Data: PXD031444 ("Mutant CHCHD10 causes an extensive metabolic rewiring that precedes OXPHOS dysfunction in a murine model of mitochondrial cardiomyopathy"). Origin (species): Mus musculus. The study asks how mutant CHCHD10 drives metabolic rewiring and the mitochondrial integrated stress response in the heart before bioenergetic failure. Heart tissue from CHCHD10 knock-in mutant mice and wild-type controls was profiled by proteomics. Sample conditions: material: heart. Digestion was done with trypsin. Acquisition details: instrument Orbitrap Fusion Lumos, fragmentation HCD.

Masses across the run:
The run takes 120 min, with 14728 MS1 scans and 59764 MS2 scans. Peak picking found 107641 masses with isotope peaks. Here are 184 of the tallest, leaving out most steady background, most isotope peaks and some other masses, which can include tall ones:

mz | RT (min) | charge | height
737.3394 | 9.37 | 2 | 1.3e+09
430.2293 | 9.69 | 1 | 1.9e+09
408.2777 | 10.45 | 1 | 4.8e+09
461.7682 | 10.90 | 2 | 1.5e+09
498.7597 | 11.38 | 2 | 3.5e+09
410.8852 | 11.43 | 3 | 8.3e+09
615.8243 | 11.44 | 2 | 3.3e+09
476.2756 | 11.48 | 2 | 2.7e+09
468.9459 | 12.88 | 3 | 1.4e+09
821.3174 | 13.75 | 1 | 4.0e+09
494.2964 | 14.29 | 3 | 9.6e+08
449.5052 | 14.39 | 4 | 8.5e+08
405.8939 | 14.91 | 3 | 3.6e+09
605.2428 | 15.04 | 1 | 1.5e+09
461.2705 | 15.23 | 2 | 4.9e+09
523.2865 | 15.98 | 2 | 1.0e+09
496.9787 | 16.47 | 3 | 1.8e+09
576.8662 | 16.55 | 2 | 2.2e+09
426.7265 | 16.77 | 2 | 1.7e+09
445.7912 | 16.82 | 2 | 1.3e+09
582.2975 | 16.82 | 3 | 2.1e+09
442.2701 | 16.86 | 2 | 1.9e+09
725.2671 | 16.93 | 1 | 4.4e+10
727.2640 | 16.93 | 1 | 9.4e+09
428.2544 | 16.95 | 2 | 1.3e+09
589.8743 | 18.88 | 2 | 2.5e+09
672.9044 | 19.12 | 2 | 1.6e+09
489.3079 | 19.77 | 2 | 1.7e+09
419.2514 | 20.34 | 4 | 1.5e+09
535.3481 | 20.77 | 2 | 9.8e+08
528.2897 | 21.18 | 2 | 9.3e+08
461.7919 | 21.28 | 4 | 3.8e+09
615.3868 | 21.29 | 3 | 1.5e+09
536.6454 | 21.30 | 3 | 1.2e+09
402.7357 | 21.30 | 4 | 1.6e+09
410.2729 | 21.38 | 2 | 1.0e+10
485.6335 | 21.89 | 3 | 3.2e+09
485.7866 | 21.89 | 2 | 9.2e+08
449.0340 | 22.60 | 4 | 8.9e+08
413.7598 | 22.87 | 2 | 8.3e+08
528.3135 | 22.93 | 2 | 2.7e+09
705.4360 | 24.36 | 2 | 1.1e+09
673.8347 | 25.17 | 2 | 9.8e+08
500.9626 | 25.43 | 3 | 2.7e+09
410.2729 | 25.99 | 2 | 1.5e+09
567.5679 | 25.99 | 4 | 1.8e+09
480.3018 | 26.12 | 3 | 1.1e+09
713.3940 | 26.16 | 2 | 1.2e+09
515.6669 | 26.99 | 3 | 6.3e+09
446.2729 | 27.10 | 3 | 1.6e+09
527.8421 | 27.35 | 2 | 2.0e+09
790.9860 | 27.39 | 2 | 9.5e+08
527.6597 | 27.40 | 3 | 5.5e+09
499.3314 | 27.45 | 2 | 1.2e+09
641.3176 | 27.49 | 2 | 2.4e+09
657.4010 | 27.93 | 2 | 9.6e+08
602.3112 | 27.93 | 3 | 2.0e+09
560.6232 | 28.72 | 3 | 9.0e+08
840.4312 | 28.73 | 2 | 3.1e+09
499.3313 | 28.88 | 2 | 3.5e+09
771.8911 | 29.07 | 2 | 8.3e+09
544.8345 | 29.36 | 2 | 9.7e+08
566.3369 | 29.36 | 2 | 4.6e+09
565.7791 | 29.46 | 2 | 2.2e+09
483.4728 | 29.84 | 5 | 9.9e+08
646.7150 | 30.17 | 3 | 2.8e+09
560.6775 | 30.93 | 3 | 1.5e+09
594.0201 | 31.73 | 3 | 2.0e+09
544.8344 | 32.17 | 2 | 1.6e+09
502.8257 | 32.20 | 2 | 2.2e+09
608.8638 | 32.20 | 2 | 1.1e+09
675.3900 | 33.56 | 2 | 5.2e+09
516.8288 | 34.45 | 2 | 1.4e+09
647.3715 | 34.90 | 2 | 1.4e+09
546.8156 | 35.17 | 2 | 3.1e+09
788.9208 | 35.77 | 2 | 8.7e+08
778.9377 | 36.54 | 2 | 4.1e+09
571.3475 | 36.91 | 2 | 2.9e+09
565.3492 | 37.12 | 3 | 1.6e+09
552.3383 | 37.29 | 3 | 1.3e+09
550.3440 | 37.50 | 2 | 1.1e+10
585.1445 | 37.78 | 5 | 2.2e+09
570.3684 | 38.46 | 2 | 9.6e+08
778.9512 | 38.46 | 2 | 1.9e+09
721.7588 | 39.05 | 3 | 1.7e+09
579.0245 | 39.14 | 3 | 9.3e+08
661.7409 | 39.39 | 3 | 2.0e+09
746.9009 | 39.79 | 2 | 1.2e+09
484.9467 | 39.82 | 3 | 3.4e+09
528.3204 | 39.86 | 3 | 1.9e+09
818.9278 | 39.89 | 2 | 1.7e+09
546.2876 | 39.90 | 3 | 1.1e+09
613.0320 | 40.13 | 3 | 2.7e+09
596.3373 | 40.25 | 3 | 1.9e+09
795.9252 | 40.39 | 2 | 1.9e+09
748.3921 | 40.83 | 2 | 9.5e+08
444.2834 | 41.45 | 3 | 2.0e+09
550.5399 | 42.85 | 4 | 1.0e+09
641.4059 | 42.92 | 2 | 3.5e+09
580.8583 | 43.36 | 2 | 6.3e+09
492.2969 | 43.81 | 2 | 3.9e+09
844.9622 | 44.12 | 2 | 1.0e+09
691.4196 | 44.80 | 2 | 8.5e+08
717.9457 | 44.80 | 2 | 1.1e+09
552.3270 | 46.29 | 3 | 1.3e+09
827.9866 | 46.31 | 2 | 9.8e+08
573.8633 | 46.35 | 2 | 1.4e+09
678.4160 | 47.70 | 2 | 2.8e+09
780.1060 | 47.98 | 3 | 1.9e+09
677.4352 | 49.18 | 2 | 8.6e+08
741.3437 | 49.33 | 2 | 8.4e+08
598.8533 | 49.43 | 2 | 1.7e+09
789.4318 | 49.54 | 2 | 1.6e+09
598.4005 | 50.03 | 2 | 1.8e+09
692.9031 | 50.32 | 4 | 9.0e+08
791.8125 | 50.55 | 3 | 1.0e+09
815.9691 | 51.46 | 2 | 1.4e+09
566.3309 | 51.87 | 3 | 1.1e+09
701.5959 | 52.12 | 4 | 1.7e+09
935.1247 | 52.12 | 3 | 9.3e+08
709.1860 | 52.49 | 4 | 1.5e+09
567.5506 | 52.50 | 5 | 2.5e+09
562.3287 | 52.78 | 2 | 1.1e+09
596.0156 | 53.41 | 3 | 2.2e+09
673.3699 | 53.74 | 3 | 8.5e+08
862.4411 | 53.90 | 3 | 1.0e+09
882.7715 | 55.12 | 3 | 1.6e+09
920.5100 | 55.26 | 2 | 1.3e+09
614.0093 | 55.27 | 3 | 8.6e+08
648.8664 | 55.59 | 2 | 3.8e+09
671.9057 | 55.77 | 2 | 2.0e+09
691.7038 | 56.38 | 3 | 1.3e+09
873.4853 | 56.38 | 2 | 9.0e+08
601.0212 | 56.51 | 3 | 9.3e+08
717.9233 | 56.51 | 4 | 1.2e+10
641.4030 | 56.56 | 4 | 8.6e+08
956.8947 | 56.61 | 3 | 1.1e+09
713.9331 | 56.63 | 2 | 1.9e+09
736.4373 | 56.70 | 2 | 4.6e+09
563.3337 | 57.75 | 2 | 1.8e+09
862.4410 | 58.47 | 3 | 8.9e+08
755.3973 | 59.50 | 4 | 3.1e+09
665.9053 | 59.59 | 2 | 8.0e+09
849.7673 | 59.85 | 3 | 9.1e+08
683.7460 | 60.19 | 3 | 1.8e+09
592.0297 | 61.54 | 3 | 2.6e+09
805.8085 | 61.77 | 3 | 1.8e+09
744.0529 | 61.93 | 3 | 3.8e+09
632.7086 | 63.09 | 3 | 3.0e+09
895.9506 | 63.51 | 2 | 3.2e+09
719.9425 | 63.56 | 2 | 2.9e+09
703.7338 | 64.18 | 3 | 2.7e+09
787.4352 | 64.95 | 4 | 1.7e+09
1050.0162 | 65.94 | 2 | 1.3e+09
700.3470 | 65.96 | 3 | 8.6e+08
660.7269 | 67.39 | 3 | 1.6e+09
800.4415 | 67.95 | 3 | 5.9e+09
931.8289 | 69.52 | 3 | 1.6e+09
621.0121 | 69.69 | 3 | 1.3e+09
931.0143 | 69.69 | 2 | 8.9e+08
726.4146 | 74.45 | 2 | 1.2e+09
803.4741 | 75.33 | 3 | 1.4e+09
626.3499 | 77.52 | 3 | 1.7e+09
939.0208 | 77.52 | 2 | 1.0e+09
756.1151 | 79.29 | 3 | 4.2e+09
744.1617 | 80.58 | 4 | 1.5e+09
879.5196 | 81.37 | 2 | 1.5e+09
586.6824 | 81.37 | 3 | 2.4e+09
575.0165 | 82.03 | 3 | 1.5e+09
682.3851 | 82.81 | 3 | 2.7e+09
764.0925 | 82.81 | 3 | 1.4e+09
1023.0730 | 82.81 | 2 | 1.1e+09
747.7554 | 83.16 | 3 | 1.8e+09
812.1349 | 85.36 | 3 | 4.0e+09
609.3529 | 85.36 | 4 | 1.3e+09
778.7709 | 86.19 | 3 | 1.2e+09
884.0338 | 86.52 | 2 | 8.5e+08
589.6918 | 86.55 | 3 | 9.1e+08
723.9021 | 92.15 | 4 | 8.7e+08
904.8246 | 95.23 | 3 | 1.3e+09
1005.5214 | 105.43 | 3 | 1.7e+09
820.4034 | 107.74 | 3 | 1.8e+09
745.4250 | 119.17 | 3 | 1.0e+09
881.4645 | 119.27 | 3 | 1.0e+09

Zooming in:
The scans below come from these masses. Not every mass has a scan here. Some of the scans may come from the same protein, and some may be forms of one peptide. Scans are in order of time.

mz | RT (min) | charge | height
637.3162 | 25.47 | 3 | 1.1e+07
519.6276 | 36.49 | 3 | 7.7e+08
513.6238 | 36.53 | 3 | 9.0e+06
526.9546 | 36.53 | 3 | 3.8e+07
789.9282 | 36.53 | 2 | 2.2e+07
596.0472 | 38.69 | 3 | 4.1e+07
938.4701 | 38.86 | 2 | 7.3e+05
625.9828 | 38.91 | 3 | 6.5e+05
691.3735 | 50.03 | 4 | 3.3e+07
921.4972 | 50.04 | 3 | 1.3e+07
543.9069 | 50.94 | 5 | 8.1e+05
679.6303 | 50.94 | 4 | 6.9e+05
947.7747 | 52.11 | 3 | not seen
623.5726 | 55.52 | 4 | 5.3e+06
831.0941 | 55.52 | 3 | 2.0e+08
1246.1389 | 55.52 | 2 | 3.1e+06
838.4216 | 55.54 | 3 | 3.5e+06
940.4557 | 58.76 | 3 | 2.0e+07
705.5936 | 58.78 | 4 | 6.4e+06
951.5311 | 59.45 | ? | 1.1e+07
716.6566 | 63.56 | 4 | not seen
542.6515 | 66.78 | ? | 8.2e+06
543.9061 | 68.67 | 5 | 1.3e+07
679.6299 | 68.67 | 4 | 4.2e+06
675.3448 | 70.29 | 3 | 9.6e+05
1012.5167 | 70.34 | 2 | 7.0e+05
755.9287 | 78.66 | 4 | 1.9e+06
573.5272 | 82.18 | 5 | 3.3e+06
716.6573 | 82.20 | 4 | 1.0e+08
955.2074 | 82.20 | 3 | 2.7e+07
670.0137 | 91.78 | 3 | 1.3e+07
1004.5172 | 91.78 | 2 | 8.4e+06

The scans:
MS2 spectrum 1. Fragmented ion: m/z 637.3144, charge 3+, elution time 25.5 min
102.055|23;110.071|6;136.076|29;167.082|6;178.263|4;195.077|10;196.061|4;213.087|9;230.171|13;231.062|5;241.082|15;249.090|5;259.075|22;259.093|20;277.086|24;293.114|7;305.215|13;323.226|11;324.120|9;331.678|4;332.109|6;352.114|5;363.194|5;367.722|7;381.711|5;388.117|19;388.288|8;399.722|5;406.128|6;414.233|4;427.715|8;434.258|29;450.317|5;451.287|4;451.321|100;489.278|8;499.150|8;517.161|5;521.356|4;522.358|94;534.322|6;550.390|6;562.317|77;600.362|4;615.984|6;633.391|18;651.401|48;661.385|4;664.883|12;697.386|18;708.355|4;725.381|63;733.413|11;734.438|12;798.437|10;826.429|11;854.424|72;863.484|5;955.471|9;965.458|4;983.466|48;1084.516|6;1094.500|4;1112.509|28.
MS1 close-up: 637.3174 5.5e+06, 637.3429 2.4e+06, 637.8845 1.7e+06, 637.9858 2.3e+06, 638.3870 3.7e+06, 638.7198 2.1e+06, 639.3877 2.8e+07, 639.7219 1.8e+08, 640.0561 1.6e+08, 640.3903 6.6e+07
What each peak is: 451.32 is y1, 522.36 is y2, 651.40 is y3, 798.44 is y4, 399.72 is y4++, 434.26 is b1, 562.32 is b2, 725.38 is b3, 854.42 is b4, 983.47 is b5, 1112.51 is b6, 633.39 is y3-H2O, 734.44 is y4-CH4SO, 367.72 is y4-CH4SO++, 863.48 is y5-CH4SO, 708.36 is b3-NH3, 965.46 is b5-H2O, 1094.50 is b6-H2O, 534.32 is a2, 697.39 is a3, 826.43 is a4, 1084.52 is a6, 615.98 is prec-CH4SO+++, 955.47 is prec++, 241.08 is internal-EE-H2O, 249.09 is internal-EM[+15.9949]-CO, 259.08 is internal-EM[+15.9949]-H2O, 259.09 is internal-EE, 277.09 is internal-EM[+15.9949], 293.11 is internal-YE, 388.12 is internal-EEM[+15.9949]-H2O, 406.13 is internal-EEM[+15.9949], 102.06 is E immonium, 136.08 is Y immonium, 305.22 is tag ion
Sequence: [+304.2071]-EQYEEEM[+15.9949]EAK[+304.2071]
Est. probability: 90%

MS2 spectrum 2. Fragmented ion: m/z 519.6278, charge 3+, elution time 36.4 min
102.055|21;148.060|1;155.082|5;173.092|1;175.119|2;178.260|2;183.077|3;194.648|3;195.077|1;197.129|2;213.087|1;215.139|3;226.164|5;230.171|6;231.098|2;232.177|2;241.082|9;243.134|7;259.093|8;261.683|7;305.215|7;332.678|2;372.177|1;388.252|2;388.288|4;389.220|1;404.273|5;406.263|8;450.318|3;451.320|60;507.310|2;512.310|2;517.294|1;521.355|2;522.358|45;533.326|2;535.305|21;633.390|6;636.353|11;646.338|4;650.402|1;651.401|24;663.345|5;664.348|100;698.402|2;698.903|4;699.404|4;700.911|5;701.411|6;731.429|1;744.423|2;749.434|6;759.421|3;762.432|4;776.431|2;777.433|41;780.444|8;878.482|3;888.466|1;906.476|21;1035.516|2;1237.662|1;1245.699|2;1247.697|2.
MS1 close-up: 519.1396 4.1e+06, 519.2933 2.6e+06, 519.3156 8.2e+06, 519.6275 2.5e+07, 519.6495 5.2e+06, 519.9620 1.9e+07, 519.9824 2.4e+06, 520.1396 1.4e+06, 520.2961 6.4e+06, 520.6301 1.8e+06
What each peak is: 451.32 is y1, 226.16 is y1++, 522.36 is y2, 261.68 is y2++, 651.40 is y3, 780.44 is y4, 406.26 is b1, 535.31 is b2, 664.35 is b3, 777.43 is b4, 906.48 is b5, 1035.52 is b6, 633.39 is y3-H2O, 762.43 is y4-H2O, 517.29 is b2-H2O, 646.34 is b3-H2O, 759.42 is b4-H2O, 888.47 is b5-H2O, 507.31 is a2, 636.35 is a3, 749.43 is a4, 878.48 is a5, 215.14 is internal-EL-CO, 231.10 is internal-EE-CO, 241.08 is internal-EE-H2O, 243.13 is internal-EL, 259.09 is internal-EE, 372.18 is internal-EEL, 102.06 is E immonium, 305.22 is tag ion
Sequence: [+304.2071]-TEELEEAK[+304.2071]
Est. probability: 99%

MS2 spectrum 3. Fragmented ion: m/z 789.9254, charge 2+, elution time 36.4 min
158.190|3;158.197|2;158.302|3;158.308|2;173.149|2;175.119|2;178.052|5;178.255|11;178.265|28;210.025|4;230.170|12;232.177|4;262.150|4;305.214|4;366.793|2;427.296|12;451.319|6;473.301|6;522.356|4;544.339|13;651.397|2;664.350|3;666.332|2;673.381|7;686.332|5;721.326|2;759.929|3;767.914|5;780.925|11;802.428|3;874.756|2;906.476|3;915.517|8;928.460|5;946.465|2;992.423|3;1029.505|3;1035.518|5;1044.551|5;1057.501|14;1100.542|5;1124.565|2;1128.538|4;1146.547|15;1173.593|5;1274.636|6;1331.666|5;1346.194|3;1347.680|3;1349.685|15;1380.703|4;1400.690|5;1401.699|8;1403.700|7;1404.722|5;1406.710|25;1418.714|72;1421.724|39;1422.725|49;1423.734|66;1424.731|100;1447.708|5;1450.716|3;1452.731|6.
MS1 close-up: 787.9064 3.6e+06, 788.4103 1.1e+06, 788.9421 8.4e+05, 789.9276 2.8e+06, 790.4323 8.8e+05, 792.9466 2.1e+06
What each peak is: 451.32 is y1, 522.36 is y2, 673.38 is y3, 802.43 is y4, 915.52 is y5, 1044.55 is y6, 1173.59 is y7, 664.35 is b3, 906.48 is b5, 1057.50 is b6, 1128.54 is b7, 1029.51 is a6, 1100.54 is a7, 780.93 is prec-H2O++, 305.21 is tag ion
Sequence: [+304.2071]-TEELEEAK[+304.2071], carrying a sodium ion in place of a proton (+21.982 Da) at an undetermined site
Est. probability: 40%
Runners-up: none of these [60%]

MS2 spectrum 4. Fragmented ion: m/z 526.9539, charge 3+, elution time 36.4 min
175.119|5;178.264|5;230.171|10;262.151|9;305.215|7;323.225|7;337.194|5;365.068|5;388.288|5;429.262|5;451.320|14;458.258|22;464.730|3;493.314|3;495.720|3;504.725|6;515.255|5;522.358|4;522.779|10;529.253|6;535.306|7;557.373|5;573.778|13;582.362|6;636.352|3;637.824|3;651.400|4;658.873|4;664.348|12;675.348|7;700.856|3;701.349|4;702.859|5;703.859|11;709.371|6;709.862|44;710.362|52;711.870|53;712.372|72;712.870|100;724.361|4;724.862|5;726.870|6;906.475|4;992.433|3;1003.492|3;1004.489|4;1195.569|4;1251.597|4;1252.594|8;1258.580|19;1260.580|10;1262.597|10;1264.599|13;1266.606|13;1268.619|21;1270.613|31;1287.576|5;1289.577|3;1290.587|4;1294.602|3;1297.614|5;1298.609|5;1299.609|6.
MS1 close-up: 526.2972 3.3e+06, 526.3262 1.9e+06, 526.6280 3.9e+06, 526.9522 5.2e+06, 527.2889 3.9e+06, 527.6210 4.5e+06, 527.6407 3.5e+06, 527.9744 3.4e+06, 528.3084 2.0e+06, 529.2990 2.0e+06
What each peak is: 451.32 is y1, 522.36 is y2, 337.19 is y3++, 458.26 is y5++, 522.78 is y6++, 535.31 is b2, 664.35 is b3, 906.48 is b5, 636.35 is a3, 305.22 is tag ion
Sequence: [+304.2071]-TEELEEAK[+304.2071] with a sodium ion in place of a proton (+21.982 Da) (unlocalised)
Est. probability: 35%
Runners-up: none of these [65%]

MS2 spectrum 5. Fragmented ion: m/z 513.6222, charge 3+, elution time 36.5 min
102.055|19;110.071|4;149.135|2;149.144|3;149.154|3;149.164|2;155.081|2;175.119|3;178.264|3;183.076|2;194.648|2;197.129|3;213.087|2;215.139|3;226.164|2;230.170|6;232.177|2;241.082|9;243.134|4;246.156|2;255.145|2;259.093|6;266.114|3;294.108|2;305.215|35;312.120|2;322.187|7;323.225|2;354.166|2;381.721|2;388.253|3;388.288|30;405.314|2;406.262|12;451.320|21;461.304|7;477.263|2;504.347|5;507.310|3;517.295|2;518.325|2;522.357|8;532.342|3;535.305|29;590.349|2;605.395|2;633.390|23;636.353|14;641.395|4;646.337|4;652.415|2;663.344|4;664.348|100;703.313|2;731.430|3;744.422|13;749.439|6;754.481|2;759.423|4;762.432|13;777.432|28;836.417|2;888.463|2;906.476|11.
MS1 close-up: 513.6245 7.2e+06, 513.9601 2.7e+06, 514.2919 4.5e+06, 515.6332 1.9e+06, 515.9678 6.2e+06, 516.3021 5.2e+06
Compared with scan 2, this peptide measures about 18.02 Da lighter. The peaks in common include that scan's b1, b2, b3, b4, b5, y1, y1++ and y2. Moved by the same mass: scan 2's y3 to 633.39, y4 to 762.43.
What each peak is: 451.32 is y1, 226.16 is y1++, 522.36 is y2, 633.39 is y3, 762.43 is y4, 381.72 is y4++, 406.26 is b1, 535.31 is b2, 664.35 is b3, 777.43 is b4, 906.48 is b5, 504.35 is y2-H2O, 744.42 is y4-H2O, 517.30 is b2-H2O, 646.34 is b3-H2O, 759.42 is b4-H2O, 888.46 is b5-H2O, 507.31 is a2, 636.35 is a3, 749.44 is a4, 155.08 is internal-E[-18.0106]A-CO, 183.08 is internal-E[-18.0106]A, 213.09 is internal-EE[-18.0106]-CO, 215.14 is internal-EL-CO, 241.08 is internal-EE[-18.0106], 243.13 is internal-EL, 259.09 is internal-EE, 294.11 is internal-EE[-18.0106]A-H2O, 312.12 is internal-EE[-18.0106]A, 354.17 is internal-LEE[-18.0106], 102.06 is E immonium, 305.22 is tag ion
Sequence: [+304.2071]-TEELEE[-18.0106]AK[+304.2071]
Est. probability: 85%
Runners-up: none of these [15%]

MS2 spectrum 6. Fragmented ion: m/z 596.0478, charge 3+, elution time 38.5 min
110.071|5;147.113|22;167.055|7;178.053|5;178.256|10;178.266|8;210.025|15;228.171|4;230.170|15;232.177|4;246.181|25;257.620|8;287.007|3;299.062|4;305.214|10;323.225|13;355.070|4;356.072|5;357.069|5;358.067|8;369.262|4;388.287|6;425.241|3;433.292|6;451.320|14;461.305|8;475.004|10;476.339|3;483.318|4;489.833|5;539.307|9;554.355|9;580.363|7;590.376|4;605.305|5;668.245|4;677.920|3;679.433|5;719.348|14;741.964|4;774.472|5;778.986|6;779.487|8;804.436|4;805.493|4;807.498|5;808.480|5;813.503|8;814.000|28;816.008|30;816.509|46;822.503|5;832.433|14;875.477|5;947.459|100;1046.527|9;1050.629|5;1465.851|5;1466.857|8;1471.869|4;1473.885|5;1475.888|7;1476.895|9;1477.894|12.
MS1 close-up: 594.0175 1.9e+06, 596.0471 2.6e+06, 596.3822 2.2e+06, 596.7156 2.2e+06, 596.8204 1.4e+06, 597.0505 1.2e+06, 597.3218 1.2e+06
What each peak is: 451.32 is y1, 580.36 is y2, 679.43 is y3, 808.48 is y4, 369.26 is b1++, 433.29 is b2++, 489.83 is b3++, 554.36 is b4++, 590.38 is prec-NH3+++, 305.21 is tag ion
Sequence: [+304.2071]-K[+304.2071]QLEVEK[+304.2071]
Est. probability: 90%

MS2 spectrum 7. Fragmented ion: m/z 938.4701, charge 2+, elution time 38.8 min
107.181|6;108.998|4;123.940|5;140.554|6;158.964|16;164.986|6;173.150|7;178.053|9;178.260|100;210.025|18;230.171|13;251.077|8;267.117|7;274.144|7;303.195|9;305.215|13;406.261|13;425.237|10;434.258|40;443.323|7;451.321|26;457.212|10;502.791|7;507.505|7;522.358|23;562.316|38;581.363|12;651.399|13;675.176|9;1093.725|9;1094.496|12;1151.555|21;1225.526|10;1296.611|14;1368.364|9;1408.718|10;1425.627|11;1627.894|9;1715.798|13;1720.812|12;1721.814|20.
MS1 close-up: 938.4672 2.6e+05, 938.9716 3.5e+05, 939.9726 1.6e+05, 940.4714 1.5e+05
What each peak is: 451.32 is y1, 522.36 is y2, 651.40 is y3, 1151.56 is y7, 434.26 is b1, 562.32 is b2, 1094.50 is b6, 1225.53 is b7, 1425.63 is b9, 1296.61 is y8-H2O, 406.26 is a1, 305.22 is tag ion
Sequence: [+304.2071]-EQYE[-18.0106]EEMEAK[+304.2071]
Est. probability: 30%
Runners-up: [+304.2071]-EQYEE[-18.0106]EMEAK[+304.2071] [30%]; [+304.2071]-EQYEEE[-18.0106]MEAK[+304.2071] [30%]
Too few site-determining ions to place the modification firmly.

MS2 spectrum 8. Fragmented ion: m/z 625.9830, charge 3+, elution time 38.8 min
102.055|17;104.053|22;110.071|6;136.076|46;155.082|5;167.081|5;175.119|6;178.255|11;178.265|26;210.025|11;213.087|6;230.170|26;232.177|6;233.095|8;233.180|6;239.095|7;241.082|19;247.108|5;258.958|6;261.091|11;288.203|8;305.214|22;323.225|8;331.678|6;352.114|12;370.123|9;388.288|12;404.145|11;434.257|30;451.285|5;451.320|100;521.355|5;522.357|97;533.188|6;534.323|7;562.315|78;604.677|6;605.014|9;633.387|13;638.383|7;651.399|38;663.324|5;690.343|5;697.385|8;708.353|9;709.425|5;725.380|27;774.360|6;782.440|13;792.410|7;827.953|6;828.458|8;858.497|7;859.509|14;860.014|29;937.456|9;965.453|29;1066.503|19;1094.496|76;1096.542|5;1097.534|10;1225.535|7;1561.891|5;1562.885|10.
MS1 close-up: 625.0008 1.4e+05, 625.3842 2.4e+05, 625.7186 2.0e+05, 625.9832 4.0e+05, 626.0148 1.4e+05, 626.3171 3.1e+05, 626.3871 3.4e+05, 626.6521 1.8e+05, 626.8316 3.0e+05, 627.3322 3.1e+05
What each peak is: 451.32 is y1, 522.36 is y2, 651.40 is y3, 782.44 is y4, 434.26 is b1, 562.32 is b2, 725.38 is b3, 965.45 is b5, 1094.50 is b6, 1225.54 is b7, 633.39 is y3-H2O, 708.35 is b3-NH3, 534.32 is a2, 697.39 is a3, 937.46 is a5, 1066.50 is a6, 213.09 is internal-E[-18.0106]E-CO, 233.10 is internal-EM-CO, 241.08 is internal-E[-18.0106]E, 261.09 is internal-EM, 352.11 is internal-E[-18.0106]EE-H2O, 370.12 is internal-E[-18.0106]EE, 404.15 is internal-YE[-18.0106]E, 533.19 is internal-YE[-18.0106]EE, 102.06 is E immonium, 104.05 is M immonium, 136.08 is Y immonium, 305.21 is tag ion
Sequence: [+304.2071]-EQYE[-18.0106]EEMEAK[+304.2071]
Est. probability: 40%
Runners-up: [+304.2071]-EQYEE[-18.0106]EMEAK[+304.2071] [40%]; none of these [20%]
Too few site-determining ions to place the modification firmly.

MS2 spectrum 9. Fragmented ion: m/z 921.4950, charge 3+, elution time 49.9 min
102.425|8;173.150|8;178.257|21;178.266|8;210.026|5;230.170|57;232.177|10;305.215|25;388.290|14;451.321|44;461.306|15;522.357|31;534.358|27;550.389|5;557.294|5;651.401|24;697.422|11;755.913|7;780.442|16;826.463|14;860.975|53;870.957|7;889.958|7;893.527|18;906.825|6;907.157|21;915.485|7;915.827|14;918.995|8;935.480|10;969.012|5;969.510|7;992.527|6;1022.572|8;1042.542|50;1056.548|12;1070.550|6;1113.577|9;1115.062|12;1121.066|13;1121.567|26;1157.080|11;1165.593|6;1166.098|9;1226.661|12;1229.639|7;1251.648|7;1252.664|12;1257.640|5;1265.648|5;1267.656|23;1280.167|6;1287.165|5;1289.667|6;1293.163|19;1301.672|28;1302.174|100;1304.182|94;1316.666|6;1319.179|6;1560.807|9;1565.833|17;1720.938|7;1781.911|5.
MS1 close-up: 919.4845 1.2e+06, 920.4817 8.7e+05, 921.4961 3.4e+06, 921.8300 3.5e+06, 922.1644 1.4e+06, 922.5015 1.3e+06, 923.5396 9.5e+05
Compared with scan 2, this peptide measures about 1205.60 Da heavier. Shared peaks include scan 2's y1, y2, y3 and y4.
What each peak is: 451.32 is y1, 522.36 is y2, 651.40 is y3, 780.44 is y4, 893.53 is y5, 1022.57 is y6, 1252.66 is y8, 1720.94 is y12, 860.98 is y12++, 969.01 is y14++, 1115.06 is y16++, 534.36 is b2, 697.42 is b3, 826.46 is b4, 1042.54 is b6, 1113.58 is b7, 557.29 is b7++, 1226.66 is b8, 755.91 is b10++, 870.96 is b12++, 935.48 is b13++, 1056.55 is b15++, 1121.07 is b16++, 915.49 is prec-H2O+++, 915.83 is prec-NH3+++, 305.22 is tag ion, 969.51 is y14++ iso1, 1121.57 is b16++ iso1
Sequence: TK[+304.2071]YETDAIQRTEELEEAK[+304.2071]
Est. probability: 98%

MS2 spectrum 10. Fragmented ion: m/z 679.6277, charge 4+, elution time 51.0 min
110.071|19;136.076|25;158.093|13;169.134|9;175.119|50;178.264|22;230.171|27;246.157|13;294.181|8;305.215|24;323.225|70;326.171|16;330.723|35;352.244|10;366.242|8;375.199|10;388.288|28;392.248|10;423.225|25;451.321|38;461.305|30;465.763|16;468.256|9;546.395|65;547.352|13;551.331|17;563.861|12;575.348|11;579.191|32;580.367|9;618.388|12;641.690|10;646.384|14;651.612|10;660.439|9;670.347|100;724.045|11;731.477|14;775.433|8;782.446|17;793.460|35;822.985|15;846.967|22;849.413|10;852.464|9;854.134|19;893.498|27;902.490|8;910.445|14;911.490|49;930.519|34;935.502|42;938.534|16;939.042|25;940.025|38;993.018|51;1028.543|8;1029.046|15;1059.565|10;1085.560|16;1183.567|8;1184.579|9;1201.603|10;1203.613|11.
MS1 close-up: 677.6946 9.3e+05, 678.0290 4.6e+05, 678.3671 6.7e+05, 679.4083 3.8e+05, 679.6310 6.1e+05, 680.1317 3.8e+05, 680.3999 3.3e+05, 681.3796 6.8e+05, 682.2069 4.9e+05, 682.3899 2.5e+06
What each peak is: 175.12 is y1, 782.45 is y10++, 846.97 is y11++, 911.49 is y12++, 993.02 is y13++, 1028.54 is y14++, 1085.56 is y15++, 724.05 is y15+++, 546.40 is b2, 660.44 is b3, 330.72 is b3++, 731.48 is b4, 366.24 is b4++, 158.09 is y1-NH3, 902.49 is y12-H2O++, 618.39 is internal-K[+304.2071]NA, 110.07 is H immonium, 136.08 is Y immonium, 305.22 is tag ion, 1029.05 is y14++ iso1
Sequence: LK[+304.2071]NAYEESLEHLETFK[+304.2071]R
Est. probability: 85%
Runners-up: none of these [15%]

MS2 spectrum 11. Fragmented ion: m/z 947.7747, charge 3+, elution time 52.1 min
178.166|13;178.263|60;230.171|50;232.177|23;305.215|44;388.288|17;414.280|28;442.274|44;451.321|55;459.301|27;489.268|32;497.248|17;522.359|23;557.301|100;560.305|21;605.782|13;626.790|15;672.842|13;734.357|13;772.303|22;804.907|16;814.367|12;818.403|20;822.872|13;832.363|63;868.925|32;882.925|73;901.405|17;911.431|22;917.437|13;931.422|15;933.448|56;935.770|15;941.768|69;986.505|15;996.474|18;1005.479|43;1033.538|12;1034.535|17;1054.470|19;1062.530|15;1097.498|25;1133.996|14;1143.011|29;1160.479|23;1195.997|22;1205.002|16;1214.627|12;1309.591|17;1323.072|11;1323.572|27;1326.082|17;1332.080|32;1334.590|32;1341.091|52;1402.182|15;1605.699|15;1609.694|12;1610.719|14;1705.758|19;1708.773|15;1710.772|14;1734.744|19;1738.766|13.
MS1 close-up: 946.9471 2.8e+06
What each peak is: 451.32 is y1, 522.36 is y2, 1005.48 is y13++, 1143.01 is y15++, 442.27 is b1, 557.30 is b2, 832.36 is b4, 1214.63 is b7, 901.41 is b11++, 1160.48 is b15++, 1196.00 is b16++, 996.47 is y13-H2O++, 1054.47 is y14-NH3++, 1134.00 is y15-H2O++, 414.28 is a1, 941.77 is prec-H2O+++, 305.22 is tag ion
Sequence: [+304.2071]-HDC[+57.0215]DLLREQYEEEMEAK[+304.2071] with a calcium ion in place of two protons (+37.947 Da); the site is not settled
Est. probability: 40%
Runners-up: none of these [60%]

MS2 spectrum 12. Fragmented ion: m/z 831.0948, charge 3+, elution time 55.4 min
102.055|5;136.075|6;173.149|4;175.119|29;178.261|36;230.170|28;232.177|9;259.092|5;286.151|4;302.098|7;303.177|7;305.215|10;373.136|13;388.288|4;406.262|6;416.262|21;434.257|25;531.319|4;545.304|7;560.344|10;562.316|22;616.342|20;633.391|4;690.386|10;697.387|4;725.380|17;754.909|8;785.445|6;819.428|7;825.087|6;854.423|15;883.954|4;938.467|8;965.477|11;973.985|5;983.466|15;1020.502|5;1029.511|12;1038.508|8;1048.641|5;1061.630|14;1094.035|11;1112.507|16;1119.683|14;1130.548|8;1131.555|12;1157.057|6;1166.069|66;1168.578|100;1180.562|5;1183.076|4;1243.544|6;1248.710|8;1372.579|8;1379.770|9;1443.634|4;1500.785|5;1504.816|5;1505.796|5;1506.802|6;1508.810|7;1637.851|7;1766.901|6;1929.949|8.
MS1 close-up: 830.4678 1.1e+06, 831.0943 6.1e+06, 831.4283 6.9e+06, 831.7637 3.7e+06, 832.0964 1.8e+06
Against scan 1, this peptide measures about 581.34 Da heavier. Recurring here: scan 1's b1, b2, b3, b4, b5 and b6. Shifted by that mass, divided by the ion's charge: scan 1's y4 to 1379.77 (y9 here), y4++ to 690.39 (y9++ here).
What each peak is: 175.12 is y1, 303.18 is y2, 416.26 is y3, 545.30 is y4, 616.34 is y5, 1048.64 is y6, 1119.68 is y7, 560.34 is y7++, 1248.71 is y8, 1379.77 is y9, 690.39 is y9++, 1508.81 is y10, 754.91 is y10++, 1637.85 is y11, 819.43 is y11++, 1766.90 is y12, 883.95 is y12++, 1929.95 is y13, 965.48 is y13++, 1029.51 is y14++, 434.26 is b1, 562.32 is b2, 725.38 is b3, 854.42 is b4, 983.47 is b5, 1112.51 is b6, 1243.54 is b7, 1372.58 is b8, 1443.63 is b9, 938.47 is b10++, 973.99 is b11++, 1038.51 is b12++, 286.15 is y2-NH3, 1020.50 is y14-H2O++, 406.26 is a1, 697.39 is a3, 825.09 is prec-H2O+++, 259.09 is internal-EE, 633.39 is internal-EAK[+304.2071], 102.06 is E immonium, 136.08 is Y immonium, 305.22 is tag ion
Sequence: [+304.2071]-EQYEEEMEAK[+304.2071]AELQR
Est. probability: 99%

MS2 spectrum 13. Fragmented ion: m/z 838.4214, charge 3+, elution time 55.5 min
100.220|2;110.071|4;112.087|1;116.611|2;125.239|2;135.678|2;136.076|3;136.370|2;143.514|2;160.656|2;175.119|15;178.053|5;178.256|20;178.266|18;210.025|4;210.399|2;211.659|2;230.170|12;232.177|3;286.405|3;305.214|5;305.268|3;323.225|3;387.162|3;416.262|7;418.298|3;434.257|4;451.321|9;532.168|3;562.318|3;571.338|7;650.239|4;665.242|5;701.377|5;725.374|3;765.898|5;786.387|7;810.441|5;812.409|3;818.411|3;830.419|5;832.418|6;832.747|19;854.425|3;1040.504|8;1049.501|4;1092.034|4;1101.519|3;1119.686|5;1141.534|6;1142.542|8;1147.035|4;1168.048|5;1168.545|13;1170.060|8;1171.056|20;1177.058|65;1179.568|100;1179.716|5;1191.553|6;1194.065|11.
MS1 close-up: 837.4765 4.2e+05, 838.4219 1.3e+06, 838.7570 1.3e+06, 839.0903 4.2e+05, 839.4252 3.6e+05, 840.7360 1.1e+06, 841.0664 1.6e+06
Relative to scan 12, the neutral mass is about 21.98 Da heavier. The peaks in common include that scan's b1, b2, b3, b4, y1 and y3. Shifted by that mass, divided by the ion's charge: scan 12's b12++ to 1049.50, y7++ to 571.34, y9++ to 701.38, y10++ to 765.90, y11++ to 830.42.
What each peak is: 175.12 is y1, 416.26 is y3, 571.34 is y7++, 701.38 is y9++, 765.90 is y10++, 830.42 is y11++, 1040.50 is y14++, 434.26 is b1, 562.32 is b2, 725.37 is b3, 854.43 is b4, 1049.50 is b12++, 1170.06 is b14++, 832.42 is prec-H2O+++, 832.75 is prec-NH3+++, 112.09 is R-NH3 immonium, 136.08 is Y immonium, 305.21 is tag ion
Sequence: [+304.2071]-EQYEEEMEAK[+304.2071]AELQR + a sodium ion in place of a proton (+21.982 Da) (site open)
Est. probability: 90%

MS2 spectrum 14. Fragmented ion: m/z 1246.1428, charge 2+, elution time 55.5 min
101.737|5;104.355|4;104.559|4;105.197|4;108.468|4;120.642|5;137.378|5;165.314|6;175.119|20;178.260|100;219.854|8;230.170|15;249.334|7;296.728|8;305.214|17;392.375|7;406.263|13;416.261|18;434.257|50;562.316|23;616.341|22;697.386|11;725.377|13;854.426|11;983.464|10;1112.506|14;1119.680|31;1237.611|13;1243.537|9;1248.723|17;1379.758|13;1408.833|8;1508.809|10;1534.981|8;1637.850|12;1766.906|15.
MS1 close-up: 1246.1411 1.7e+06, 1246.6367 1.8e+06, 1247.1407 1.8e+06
Same neutral mass as scan 12, at another charge and at about the same time. The peaks in common include that scan's y1, y3, y5, y7, y8, y9, y10 and y11.
What each peak is: 175.12 is y1, 416.26 is y3, 616.34 is y5, 1119.68 is y7, 1248.72 is y8, 1379.76 is y9, 1508.81 is y10, 1637.85 is y11, 434.26 is b1, 562.32 is b2, 725.38 is b3, 854.43 is b4, 983.46 is b5, 1112.51 is b6, 1243.54 is b7, 406.26 is a1, 697.39 is a3, 1237.61 is prec-NH3++, 305.21 is tag ion
Sequence: [+304.2071]-EQYEEEMEAK[+304.2071]AELQR
Est. probability: 99%

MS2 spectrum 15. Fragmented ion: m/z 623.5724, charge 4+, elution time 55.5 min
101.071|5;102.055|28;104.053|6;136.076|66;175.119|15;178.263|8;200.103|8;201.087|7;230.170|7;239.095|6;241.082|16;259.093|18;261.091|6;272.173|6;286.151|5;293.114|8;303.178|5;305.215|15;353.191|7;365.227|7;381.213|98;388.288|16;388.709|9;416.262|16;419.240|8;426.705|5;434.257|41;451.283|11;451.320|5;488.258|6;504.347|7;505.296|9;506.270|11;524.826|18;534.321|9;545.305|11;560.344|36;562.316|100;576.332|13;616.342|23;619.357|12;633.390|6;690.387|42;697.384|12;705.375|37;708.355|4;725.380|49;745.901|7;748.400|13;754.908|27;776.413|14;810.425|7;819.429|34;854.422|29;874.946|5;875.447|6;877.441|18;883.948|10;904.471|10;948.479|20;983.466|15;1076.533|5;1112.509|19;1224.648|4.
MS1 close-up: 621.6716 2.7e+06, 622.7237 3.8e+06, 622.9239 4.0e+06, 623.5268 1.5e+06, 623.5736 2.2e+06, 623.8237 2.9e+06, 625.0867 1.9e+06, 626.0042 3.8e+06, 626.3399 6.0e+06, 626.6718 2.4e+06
The same neutral mass as scan 12, at another charge and at about the same time. Shared peaks include that scan's y3, y4, y5, y7++, y9++, y10++, y11++ and y12++.
What each peak is: 175.12 is y1, 303.18 is y2, 416.26 is y3, 545.31 is y4, 616.34 is y5, 524.83 is y6++, 560.34 is y7++, 690.39 is y9++, 754.91 is y10++, 819.43 is y11++, 883.95 is y12++, 434.26 is b1, 562.32 is b2, 725.38 is b3, 854.42 is b4, 983.47 is b5, 1112.51 is b6, 286.15 is y2-NH3, 745.90 is y10-H2O++, 810.43 is y11-H2O++, 874.95 is y12-H2O++, 708.36 is b3-NH3, 534.32 is a2, 697.38 is a3, 201.09 is internal-EA, 241.08 is internal-EE-H2O, 259.09 is internal-EE, 261.09 is internal-EM, 293.11 is internal-YE, 504.35 is internal-AK[+304.2071], 633.39 is internal-EAK[+304.2071], 101.07 is Q immonium, 102.06 is E immonium, 104.05 is M immonium, 136.08 is Y immonium, 305.22 is tag ion, 875.45 is y12-H2O++ iso1
Sequence: [+304.2071]-EQYEEEMEAK[+304.2071]AELQR
Est. probability: 99%

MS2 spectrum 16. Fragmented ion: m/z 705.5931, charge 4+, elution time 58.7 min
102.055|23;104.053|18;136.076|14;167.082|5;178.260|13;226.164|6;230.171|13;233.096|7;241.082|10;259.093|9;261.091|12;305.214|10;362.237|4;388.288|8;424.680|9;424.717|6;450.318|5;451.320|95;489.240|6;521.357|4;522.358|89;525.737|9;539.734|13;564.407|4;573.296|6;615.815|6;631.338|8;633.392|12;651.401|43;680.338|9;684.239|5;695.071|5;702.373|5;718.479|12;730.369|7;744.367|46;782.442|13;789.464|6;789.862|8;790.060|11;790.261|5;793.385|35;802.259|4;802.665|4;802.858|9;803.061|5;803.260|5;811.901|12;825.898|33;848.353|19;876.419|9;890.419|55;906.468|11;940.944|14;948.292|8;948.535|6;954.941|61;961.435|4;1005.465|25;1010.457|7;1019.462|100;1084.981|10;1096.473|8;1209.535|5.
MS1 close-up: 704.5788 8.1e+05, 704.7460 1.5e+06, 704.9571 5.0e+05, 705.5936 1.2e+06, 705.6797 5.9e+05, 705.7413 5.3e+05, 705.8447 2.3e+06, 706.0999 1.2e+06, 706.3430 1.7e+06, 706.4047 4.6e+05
Relative to scan 1, this peptide measures about 909.42 Da heavier. Shared peaks include scan 1's y1, y2 and y3.
What each peak is: 451.32 is y1, 226.16 is y1++, 522.36 is y2, 651.40 is y3, 782.44 is y4, 573.30 is b2, 848.35 is b4, 424.68 is b4++, 961.44 is b5, 615.82 is b7++, 680.34 is b8++, 744.37 is b9++, 825.90 is b10++, 890.42 is b11++, 954.94 is b12++, 1019.46 is b13++, 1084.98 is b14++, 633.39 is y3-H2O, 1010.46 is b13-H2O++, 233.10 is internal-EM-CO, 241.08 is internal-EE-H2O, 259.09 is internal-EE, 261.09 is internal-EM, 102.06 is E immonium, 104.05 is M immonium, 136.08 is Y immonium, 305.21 is tag ion
Sequence: [+304.2071]-H[+15.9949]DC[+57.0215]DLLREQYEEEMEAK[+304.2071]
Est. probability: 75%
Runners-up: none of these [25%]

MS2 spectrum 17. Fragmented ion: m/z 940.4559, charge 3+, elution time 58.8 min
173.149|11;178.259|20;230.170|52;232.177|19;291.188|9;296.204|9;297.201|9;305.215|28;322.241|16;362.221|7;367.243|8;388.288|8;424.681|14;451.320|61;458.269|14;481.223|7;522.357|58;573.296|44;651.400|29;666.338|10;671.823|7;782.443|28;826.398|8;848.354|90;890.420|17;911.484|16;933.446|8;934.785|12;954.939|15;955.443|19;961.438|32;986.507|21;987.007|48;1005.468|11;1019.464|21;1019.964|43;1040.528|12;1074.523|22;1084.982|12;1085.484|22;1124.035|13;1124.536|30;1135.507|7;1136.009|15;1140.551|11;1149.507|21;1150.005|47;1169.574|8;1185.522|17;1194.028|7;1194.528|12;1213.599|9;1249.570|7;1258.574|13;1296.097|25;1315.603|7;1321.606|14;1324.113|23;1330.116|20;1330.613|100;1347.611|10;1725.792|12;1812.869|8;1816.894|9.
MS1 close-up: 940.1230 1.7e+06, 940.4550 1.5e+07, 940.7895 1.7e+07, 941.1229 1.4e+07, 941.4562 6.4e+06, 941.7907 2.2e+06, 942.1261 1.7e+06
Compared with scan 1, this peptide measures about 909.42 Da heavier. Shared peaks include scan 1's y1, y2 and y3.
What each peak is: 451.32 is y1, 522.36 is y2, 651.40 is y3, 782.44 is y4, 911.48 is y5, 1040.53 is y6, 1169.57 is y7, 986.51 is y13++, 1124.04 is y15++, 458.27 is b1, 573.30 is b2, 848.35 is b4, 424.68 is b4++, 961.44 is b5, 481.22 is b5++, 1074.52 is b6, 890.42 is b11++, 954.94 is b12++, 1019.46 is b13++, 1084.98 is b14++, 1149.51 is b15++, 1315.60 is y8-NH3, 1213.60 is b7-NH3, 671.82 is b8-NH3++, 933.45 is a5, 934.79 is prec-NH3+++, 305.22 is tag ion, 955.44 is b12++ iso1, 987.01 is y13++ iso1, 1019.96 is b13++ iso1, 1085.48 is b14++ iso1, 1124.54 is y15++ iso1, 1150.01 is b15++ iso1
Sequence: [+304.2071]-H[+15.9949]DC[+57.0215]DLLREQYEEEMEAK[+304.2071]
Est. probability: 90%

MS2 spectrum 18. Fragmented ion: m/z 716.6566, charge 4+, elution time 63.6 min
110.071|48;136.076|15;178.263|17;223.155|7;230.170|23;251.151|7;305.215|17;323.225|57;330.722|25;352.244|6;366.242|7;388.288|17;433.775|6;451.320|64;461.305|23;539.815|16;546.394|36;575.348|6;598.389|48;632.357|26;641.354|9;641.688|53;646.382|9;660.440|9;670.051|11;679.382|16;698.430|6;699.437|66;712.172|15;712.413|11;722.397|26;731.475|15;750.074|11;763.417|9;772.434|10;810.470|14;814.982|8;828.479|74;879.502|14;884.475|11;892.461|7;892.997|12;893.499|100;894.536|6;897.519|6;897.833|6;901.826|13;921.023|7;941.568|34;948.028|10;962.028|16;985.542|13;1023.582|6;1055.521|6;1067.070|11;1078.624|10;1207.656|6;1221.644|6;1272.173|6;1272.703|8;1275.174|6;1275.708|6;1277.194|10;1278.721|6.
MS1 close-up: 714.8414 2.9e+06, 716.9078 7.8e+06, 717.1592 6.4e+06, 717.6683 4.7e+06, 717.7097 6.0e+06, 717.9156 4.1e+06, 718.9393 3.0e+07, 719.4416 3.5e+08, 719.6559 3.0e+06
What each peak is: 451.32 is y1, 598.39 is y2, 699.44 is y3, 828.48 is y4, 941.57 is y5, 1078.62 is y6, 539.82 is y6++, 1207.66 is y7, 772.43 is b8++, 893.50 is b10++, 962.03 is b11++, 641.69 is b11+++, 679.38 is b12+++, 722.40 is b13+++, 810.47 is y4-H2O, 223.16 is internal-HL-CO, 251.15 is internal-HL, 110.07 is H immonium, 136.08 is Y immonium, 305.22 is tag ion
Sequence: [+304.2071]-LK[+304.2071]NAYEESLEHLETFK[+304.2071]
Est. probability: 99%

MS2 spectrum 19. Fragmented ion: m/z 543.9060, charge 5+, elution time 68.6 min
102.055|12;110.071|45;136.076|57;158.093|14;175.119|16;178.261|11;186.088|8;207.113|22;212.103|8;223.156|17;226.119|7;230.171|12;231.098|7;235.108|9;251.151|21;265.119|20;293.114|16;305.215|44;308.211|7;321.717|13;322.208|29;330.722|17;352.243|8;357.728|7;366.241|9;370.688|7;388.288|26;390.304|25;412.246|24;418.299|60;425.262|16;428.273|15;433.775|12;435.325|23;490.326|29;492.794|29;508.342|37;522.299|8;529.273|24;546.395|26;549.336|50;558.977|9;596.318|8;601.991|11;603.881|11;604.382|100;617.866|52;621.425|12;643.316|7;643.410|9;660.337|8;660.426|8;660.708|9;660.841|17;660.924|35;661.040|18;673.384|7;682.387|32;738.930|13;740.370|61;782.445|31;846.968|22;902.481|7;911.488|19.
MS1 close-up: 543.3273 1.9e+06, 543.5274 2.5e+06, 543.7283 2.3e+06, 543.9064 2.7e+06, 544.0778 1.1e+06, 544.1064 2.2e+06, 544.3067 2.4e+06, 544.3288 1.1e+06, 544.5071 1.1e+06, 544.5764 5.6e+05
The same neutral mass as scan 10, at another charge, but 18 min later. Recurring here: that scan's b2, b3++, b4++, y1, y10++, y11++ and y12++.
What each peak is: 175.12 is y1, 428.27 is y4++, 492.79 is y5++, 549.34 is y6++, 617.87 is y7++, 412.25 is y7+++, 682.39 is y8++, 738.93 is y9++, 782.45 is y10++, 846.97 is y11++, 911.49 is y12++, 546.40 is b2, 330.72 is b3++, 366.24 is b4++, 158.09 is y1-NH3, 673.38 is y8-H2O++, 902.48 is y12-H2O++, 643.41 is b3-NH3, 321.72 is b3-H2O++, 322.21 is b3-NH3++, 357.73 is b4-NH3++, 186.09 is internal-NA, 207.11 is internal-AY-CO, 223.16 is internal-HL-CO, 231.10 is internal-ET, 235.11 is internal-AY, 251.15 is internal-HL, 265.12 is internal-YE-CO, 293.11 is internal-YE, 102.06 is E immonium, 110.07 is H immonium, 136.08 is Y immonium, 305.22 is tag ion
Sequence: LK[+304.2071]NAYEESLEHLETFK[+304.2071]R
Est. probability: 99%

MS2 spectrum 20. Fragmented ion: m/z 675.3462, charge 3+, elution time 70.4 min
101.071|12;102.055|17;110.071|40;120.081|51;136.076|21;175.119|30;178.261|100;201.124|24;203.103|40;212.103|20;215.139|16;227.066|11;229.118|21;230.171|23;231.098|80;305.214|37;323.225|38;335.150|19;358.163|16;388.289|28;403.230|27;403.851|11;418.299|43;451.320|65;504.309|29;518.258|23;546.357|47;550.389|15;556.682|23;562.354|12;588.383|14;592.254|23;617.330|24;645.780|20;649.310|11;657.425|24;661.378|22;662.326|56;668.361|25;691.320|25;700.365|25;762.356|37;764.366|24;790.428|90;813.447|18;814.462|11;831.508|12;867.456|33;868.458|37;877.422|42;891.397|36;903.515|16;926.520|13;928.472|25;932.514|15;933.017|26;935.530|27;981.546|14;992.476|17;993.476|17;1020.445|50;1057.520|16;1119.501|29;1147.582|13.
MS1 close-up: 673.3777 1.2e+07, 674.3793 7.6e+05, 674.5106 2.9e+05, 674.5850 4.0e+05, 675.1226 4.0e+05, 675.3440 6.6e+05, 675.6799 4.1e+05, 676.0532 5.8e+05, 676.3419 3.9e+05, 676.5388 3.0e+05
What each peak is: 175.12 is y1, 403.23 is y3, 518.26 is y4, 617.33 is y5, 764.37 is y6, 992.48 is y8, 418.30 is b1, 546.36 is b2, 790.43 is b4, 903.52 is b5, 1147.58 is b7, 700.37 is y6-CH4SO, 813.45 is y7-CH4SO, 928.47 is y8-CH4SO, 1057.52 is y9-CH4SO, 358.16 is internal-N[+0.9840]EI, 101.07 is Q immonium, 102.06 is E immonium, 305.21 is tag ion, 993.48 is y8 iso1
Sequence: [+304.2071]-LQN[+0.9840]EIEDLM[+15.9949]VDVER
Est. probability: 98%

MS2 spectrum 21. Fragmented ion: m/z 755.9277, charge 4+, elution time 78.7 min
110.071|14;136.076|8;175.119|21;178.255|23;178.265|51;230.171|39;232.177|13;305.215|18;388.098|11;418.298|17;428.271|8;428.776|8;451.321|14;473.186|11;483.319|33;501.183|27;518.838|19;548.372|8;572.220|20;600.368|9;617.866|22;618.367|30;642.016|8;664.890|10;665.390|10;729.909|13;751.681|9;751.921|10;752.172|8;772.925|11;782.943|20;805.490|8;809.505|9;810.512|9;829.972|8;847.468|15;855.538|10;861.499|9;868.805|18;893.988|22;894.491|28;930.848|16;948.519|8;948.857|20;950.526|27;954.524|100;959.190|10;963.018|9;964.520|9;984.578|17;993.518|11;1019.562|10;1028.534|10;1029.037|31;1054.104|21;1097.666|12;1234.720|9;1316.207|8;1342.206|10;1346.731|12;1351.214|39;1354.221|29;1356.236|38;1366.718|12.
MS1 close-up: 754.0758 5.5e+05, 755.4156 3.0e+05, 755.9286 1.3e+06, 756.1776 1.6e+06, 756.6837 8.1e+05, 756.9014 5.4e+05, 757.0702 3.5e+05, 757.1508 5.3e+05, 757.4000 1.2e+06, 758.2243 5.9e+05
Against scan 19, this peptide measures about 305.19 Da heavier. Recurring here: scan 19's y1, y4++ and y7++. Shifted by that mass, divided by the ion's charge: scan 19's b3++ to 483.32, b4++ to 518.84.
What each peak is: 175.12 is y1, 855.54 is y4, 428.27 is y4++, 984.58 is y5, 1097.67 is y6, 1234.72 is y7, 617.87 is y7++, 1028.53 is y14++, 418.30 is b1, 483.32 is b3++, 518.84 is b4++, 600.37 is b5++, 664.89 is b6++, 772.93 is b8++, 893.99 is b10++, 642.02 is b11+++, 1346.73 is y8-NH3, 110.07 is H immonium, 136.08 is Y immonium, 305.22 is tag ion, 428.78 is y4++ iso1, 618.37 is y7++ iso1, 665.39 is b6++ iso1, 894.49 is b10++ iso1
Sequence: [+304.2071]-LK[+304.2071]N[+0.9840]AYEESLEHLETFK[+304.2071]R
Est. probability: 99%

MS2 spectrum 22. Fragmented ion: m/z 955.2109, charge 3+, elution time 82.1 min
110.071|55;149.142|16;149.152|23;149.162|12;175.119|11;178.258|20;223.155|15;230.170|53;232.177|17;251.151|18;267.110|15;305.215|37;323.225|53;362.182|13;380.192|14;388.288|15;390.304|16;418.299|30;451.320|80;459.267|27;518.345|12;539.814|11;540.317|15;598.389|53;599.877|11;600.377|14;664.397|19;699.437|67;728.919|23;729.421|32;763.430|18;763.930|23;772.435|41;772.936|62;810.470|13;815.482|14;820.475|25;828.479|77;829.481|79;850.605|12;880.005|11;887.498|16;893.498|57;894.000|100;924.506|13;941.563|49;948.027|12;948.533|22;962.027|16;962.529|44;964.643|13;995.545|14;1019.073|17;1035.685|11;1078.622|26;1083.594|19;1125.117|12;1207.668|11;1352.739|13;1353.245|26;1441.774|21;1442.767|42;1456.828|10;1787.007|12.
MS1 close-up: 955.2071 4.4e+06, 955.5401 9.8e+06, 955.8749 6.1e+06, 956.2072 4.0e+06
The same neutral mass as scan 18, in a different charge state, but 19 min later. Shared peaks include that scan's y1, y2, y3, y4, y5, y6, y6++ and y7.
What each peak is: 451.32 is y1, 598.39 is y2, 699.44 is y3, 828.48 is y4, 941.56 is y5, 1078.62 is y6, 539.81 is y6++, 1207.67 is y7, 418.30 is b1, 850.61 is b2, 964.64 is b3, 1035.69 is b4, 518.35 is b4++, 599.88 is b5++, 664.40 is b6++, 1456.83 is b7, 728.92 is b7++, 772.44 is b8++, 893.50 is b10++, 962.03 is b11++, 810.47 is y4-H2O, 763.43 is b8-H2O++, 390.30 is a1, 223.16 is internal-HL-CO, 251.15 is internal-HL, 267.11 is internal-EH, 362.18 is internal-LEH-H2O, 380.19 is internal-LEH, 110.07 is H immonium, 305.22 is tag ion, 600.38 is b5++ iso1, 729.42 is b7++ iso1, 763.93 is b8-H2O++ iso1, 772.94 is b8++ iso1, 829.48 is y4 iso1, 894.00 is b10++ iso1
Sequence: [+304.2071]-LK[+304.2071]NAYEESLEHLETFK[+304.2071]
Est. probability: 99%

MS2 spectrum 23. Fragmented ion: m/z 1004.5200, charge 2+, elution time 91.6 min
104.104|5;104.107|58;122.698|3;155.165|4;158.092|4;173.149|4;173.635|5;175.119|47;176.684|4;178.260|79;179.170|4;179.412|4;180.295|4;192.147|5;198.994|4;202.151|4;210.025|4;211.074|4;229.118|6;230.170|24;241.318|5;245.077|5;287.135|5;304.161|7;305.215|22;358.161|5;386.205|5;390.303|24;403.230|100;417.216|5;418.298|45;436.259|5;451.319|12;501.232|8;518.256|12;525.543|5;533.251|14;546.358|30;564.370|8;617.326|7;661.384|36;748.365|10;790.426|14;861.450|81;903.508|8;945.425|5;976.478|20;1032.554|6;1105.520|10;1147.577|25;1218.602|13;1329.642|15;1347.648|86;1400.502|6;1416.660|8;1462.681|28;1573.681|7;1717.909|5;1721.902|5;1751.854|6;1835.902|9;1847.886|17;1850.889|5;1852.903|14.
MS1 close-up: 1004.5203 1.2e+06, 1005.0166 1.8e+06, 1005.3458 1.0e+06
Against scan 20, the neutral mass is about 15.99 Da lighter. Recurring here: scan 20's b2, b4, b5, b7, y1, y3, y4 and y5. Moved by the same mass: scan 20's y6 to 748.37, y8 to 976.48.
What each peak is: 175.12 is y1, 304.16 is y2, 403.23 is y3, 518.26 is y4, 617.33 is y5, 748.37 is y6, 861.45 is y7, 976.48 is y8, 1105.52 is y9, 1218.60 is y10, 1347.65 is y11, 1462.68 is y12, 418.30 is b1, 546.36 is b2, 661.38 is b3, 790.43 is b4, 903.51 is b5, 1032.55 is b6, 1147.58 is b7, 158.09 is y1-NH3, 287.14 is y2-NH3, 386.21 is y3-NH3, 501.23 is y4-NH3, 1329.64 is y11-H2O, 390.30 is a1, 229.12 is internal-DL, 245.08 is internal-N[+0.9840]E, 358.16 is internal-N[+0.9840]EI, 305.22 is tag ion
Sequence: [+304.2071]-LQN[+0.9840]EIEDLMVDVER
Est. probability: 99%

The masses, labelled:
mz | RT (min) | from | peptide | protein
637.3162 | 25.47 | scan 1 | [+304.2071]-EQYEEEM[+15.9949]EAK[+304.2071] | Myh6
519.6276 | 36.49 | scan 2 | [+304.2071]-TEELEEAK[+304.2071] | Myh6 (or a close relative)
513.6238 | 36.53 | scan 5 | [+304.2071]-TEELEE[-18.0106]AK[+304.2071] | Myh6 (or a close relative)
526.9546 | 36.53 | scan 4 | [+304.2071]-TEELEEAK[+304.2071], carrying a sodium ion in place of a proton (+21.982 Da) at an undetermined site (only a guess) | Myh6 (or a close relative), if the peptide is right
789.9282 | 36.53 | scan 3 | [+304.2071]-TEELEEAK[+304.2071] plus a sodium ion in place of a proton (+21.982 Da), site not determined (only a guess) | Myh6 (or a close relative), if the peptide is right
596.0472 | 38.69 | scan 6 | [+304.2071]-K[+304.2071]QLEVEK[+304.2071] | Myh6
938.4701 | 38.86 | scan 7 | [+304.2071]-EQYE[-18.0106]EEMEAK[+304.2071] (site uncertain) | Myh6
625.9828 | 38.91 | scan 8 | [+304.2071]-EQYE[-18.0106]EEMEAK[+304.2071] (site uncertain) | Myh6
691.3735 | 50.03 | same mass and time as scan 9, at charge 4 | TK[+304.2071]YETDAIQRTEELEEAK[+304.2071] | Myh6 (or a close relative)
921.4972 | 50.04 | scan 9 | TK[+304.2071]YETDAIQRTEELEEAK[+304.2071] | Myh6 (or a close relative)
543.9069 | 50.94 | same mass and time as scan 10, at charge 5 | LK[+304.2071]NAYEESLEHLETFK[+304.2071]R | Myh6 (or a close relative)
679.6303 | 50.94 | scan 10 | LK[+304.2071]NAYEESLEHLETFK[+304.2071]R | Myh6 (or a close relative)
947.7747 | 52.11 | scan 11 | [+304.2071]-HDC[+57.0215]DLLREQYEEEMEAK[+304.2071] with a calcium ion in place of two protons (+37.947 Da) (unlocalised) (only a guess) | Myh6, if the peptide is right
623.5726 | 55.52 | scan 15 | [+304.2071]-EQYEEEMEAK[+304.2071]AELQR | Myh6
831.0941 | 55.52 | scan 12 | [+304.2071]-EQYEEEMEAK[+304.2071]AELQR | Myh6
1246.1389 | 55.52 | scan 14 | [+304.2071]-EQYEEEMEAK[+304.2071]AELQR | Myh6
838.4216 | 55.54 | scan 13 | [+304.2071]-EQYEEEMEAK[+304.2071]AELQR with a sodium ion in place of a proton (+21.982 Da); the site is not settled | Myh6
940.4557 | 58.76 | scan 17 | [+304.2071]-H[+15.9949]DC[+57.0215]DLLREQYEEEMEAK[+304.2071] | Myh6
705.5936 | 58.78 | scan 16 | [+304.2071]-H[+15.9949]DC[+57.0215]DLLREQYEEEMEAK[+304.2071] (uncertain) | Myh6, if the peptide is right
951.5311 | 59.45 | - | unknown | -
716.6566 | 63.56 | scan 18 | [+304.2071]-LK[+304.2071]NAYEESLEHLETFK[+304.2071] | Myh6 (or a close relative)
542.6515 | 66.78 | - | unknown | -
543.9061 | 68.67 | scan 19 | LK[+304.2071]NAYEESLEHLETFK[+304.2071]R | Myh6 (or a close relative)
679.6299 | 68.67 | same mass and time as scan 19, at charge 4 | LK[+304.2071]NAYEESLEHLETFK[+304.2071]R | Myh6 (or a close relative)
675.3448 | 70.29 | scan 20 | [+304.2071]-LQN[+0.9840]EIEDLM[+15.9949]VDVER | Myh6 (or a close relative)
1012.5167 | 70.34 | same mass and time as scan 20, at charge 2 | [+304.2071]-LQN[+0.9840]EIEDLM[+15.9949]VDVER | Myh6 (or a close relative)
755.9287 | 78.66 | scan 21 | [+304.2071]-LK[+304.2071]N[+0.9840]AYEESLEHLETFK[+304.2071]R | Myh6 (or a close relative)
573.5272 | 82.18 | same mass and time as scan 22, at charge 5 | [+304.2071]-LK[+304.2071]NAYEESLEHLETFK[+304.2071] | Myh6 (or a close relative)
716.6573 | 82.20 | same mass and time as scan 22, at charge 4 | [+304.2071]-LK[+304.2071]NAYEESLEHLETFK[+304.2071] | Myh6 (or a close relative)
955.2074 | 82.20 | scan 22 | [+304.2071]-LK[+304.2071]NAYEESLEHLETFK[+304.2071] | Myh6 (or a close relative)
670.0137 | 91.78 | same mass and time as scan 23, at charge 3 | [+304.2071]-LQN[+0.9840]EIEDLMVDVER | Myh6 (or a close relative)
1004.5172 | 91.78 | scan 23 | [+304.2071]-LQN[+0.9840]EIEDLMVDVER | Myh6 (or a close relative)

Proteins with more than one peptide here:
- Scans 1, 2, 5, 6, 7, 8, 9, 10, 12, 13, 14, 15, 17, 18, 19, 20, 21, 22 and 23: 9 peptides of Myosin-6 (Myh6, Q02566). These scans cover residues 1340-1361, 1375-1392, 1423-1436, 1486-1502 and 1533-1539 of its 1938 residues. 5 of the peptides could also come from a close relative. Scans 3, 4, 11 and 16 may belong here too.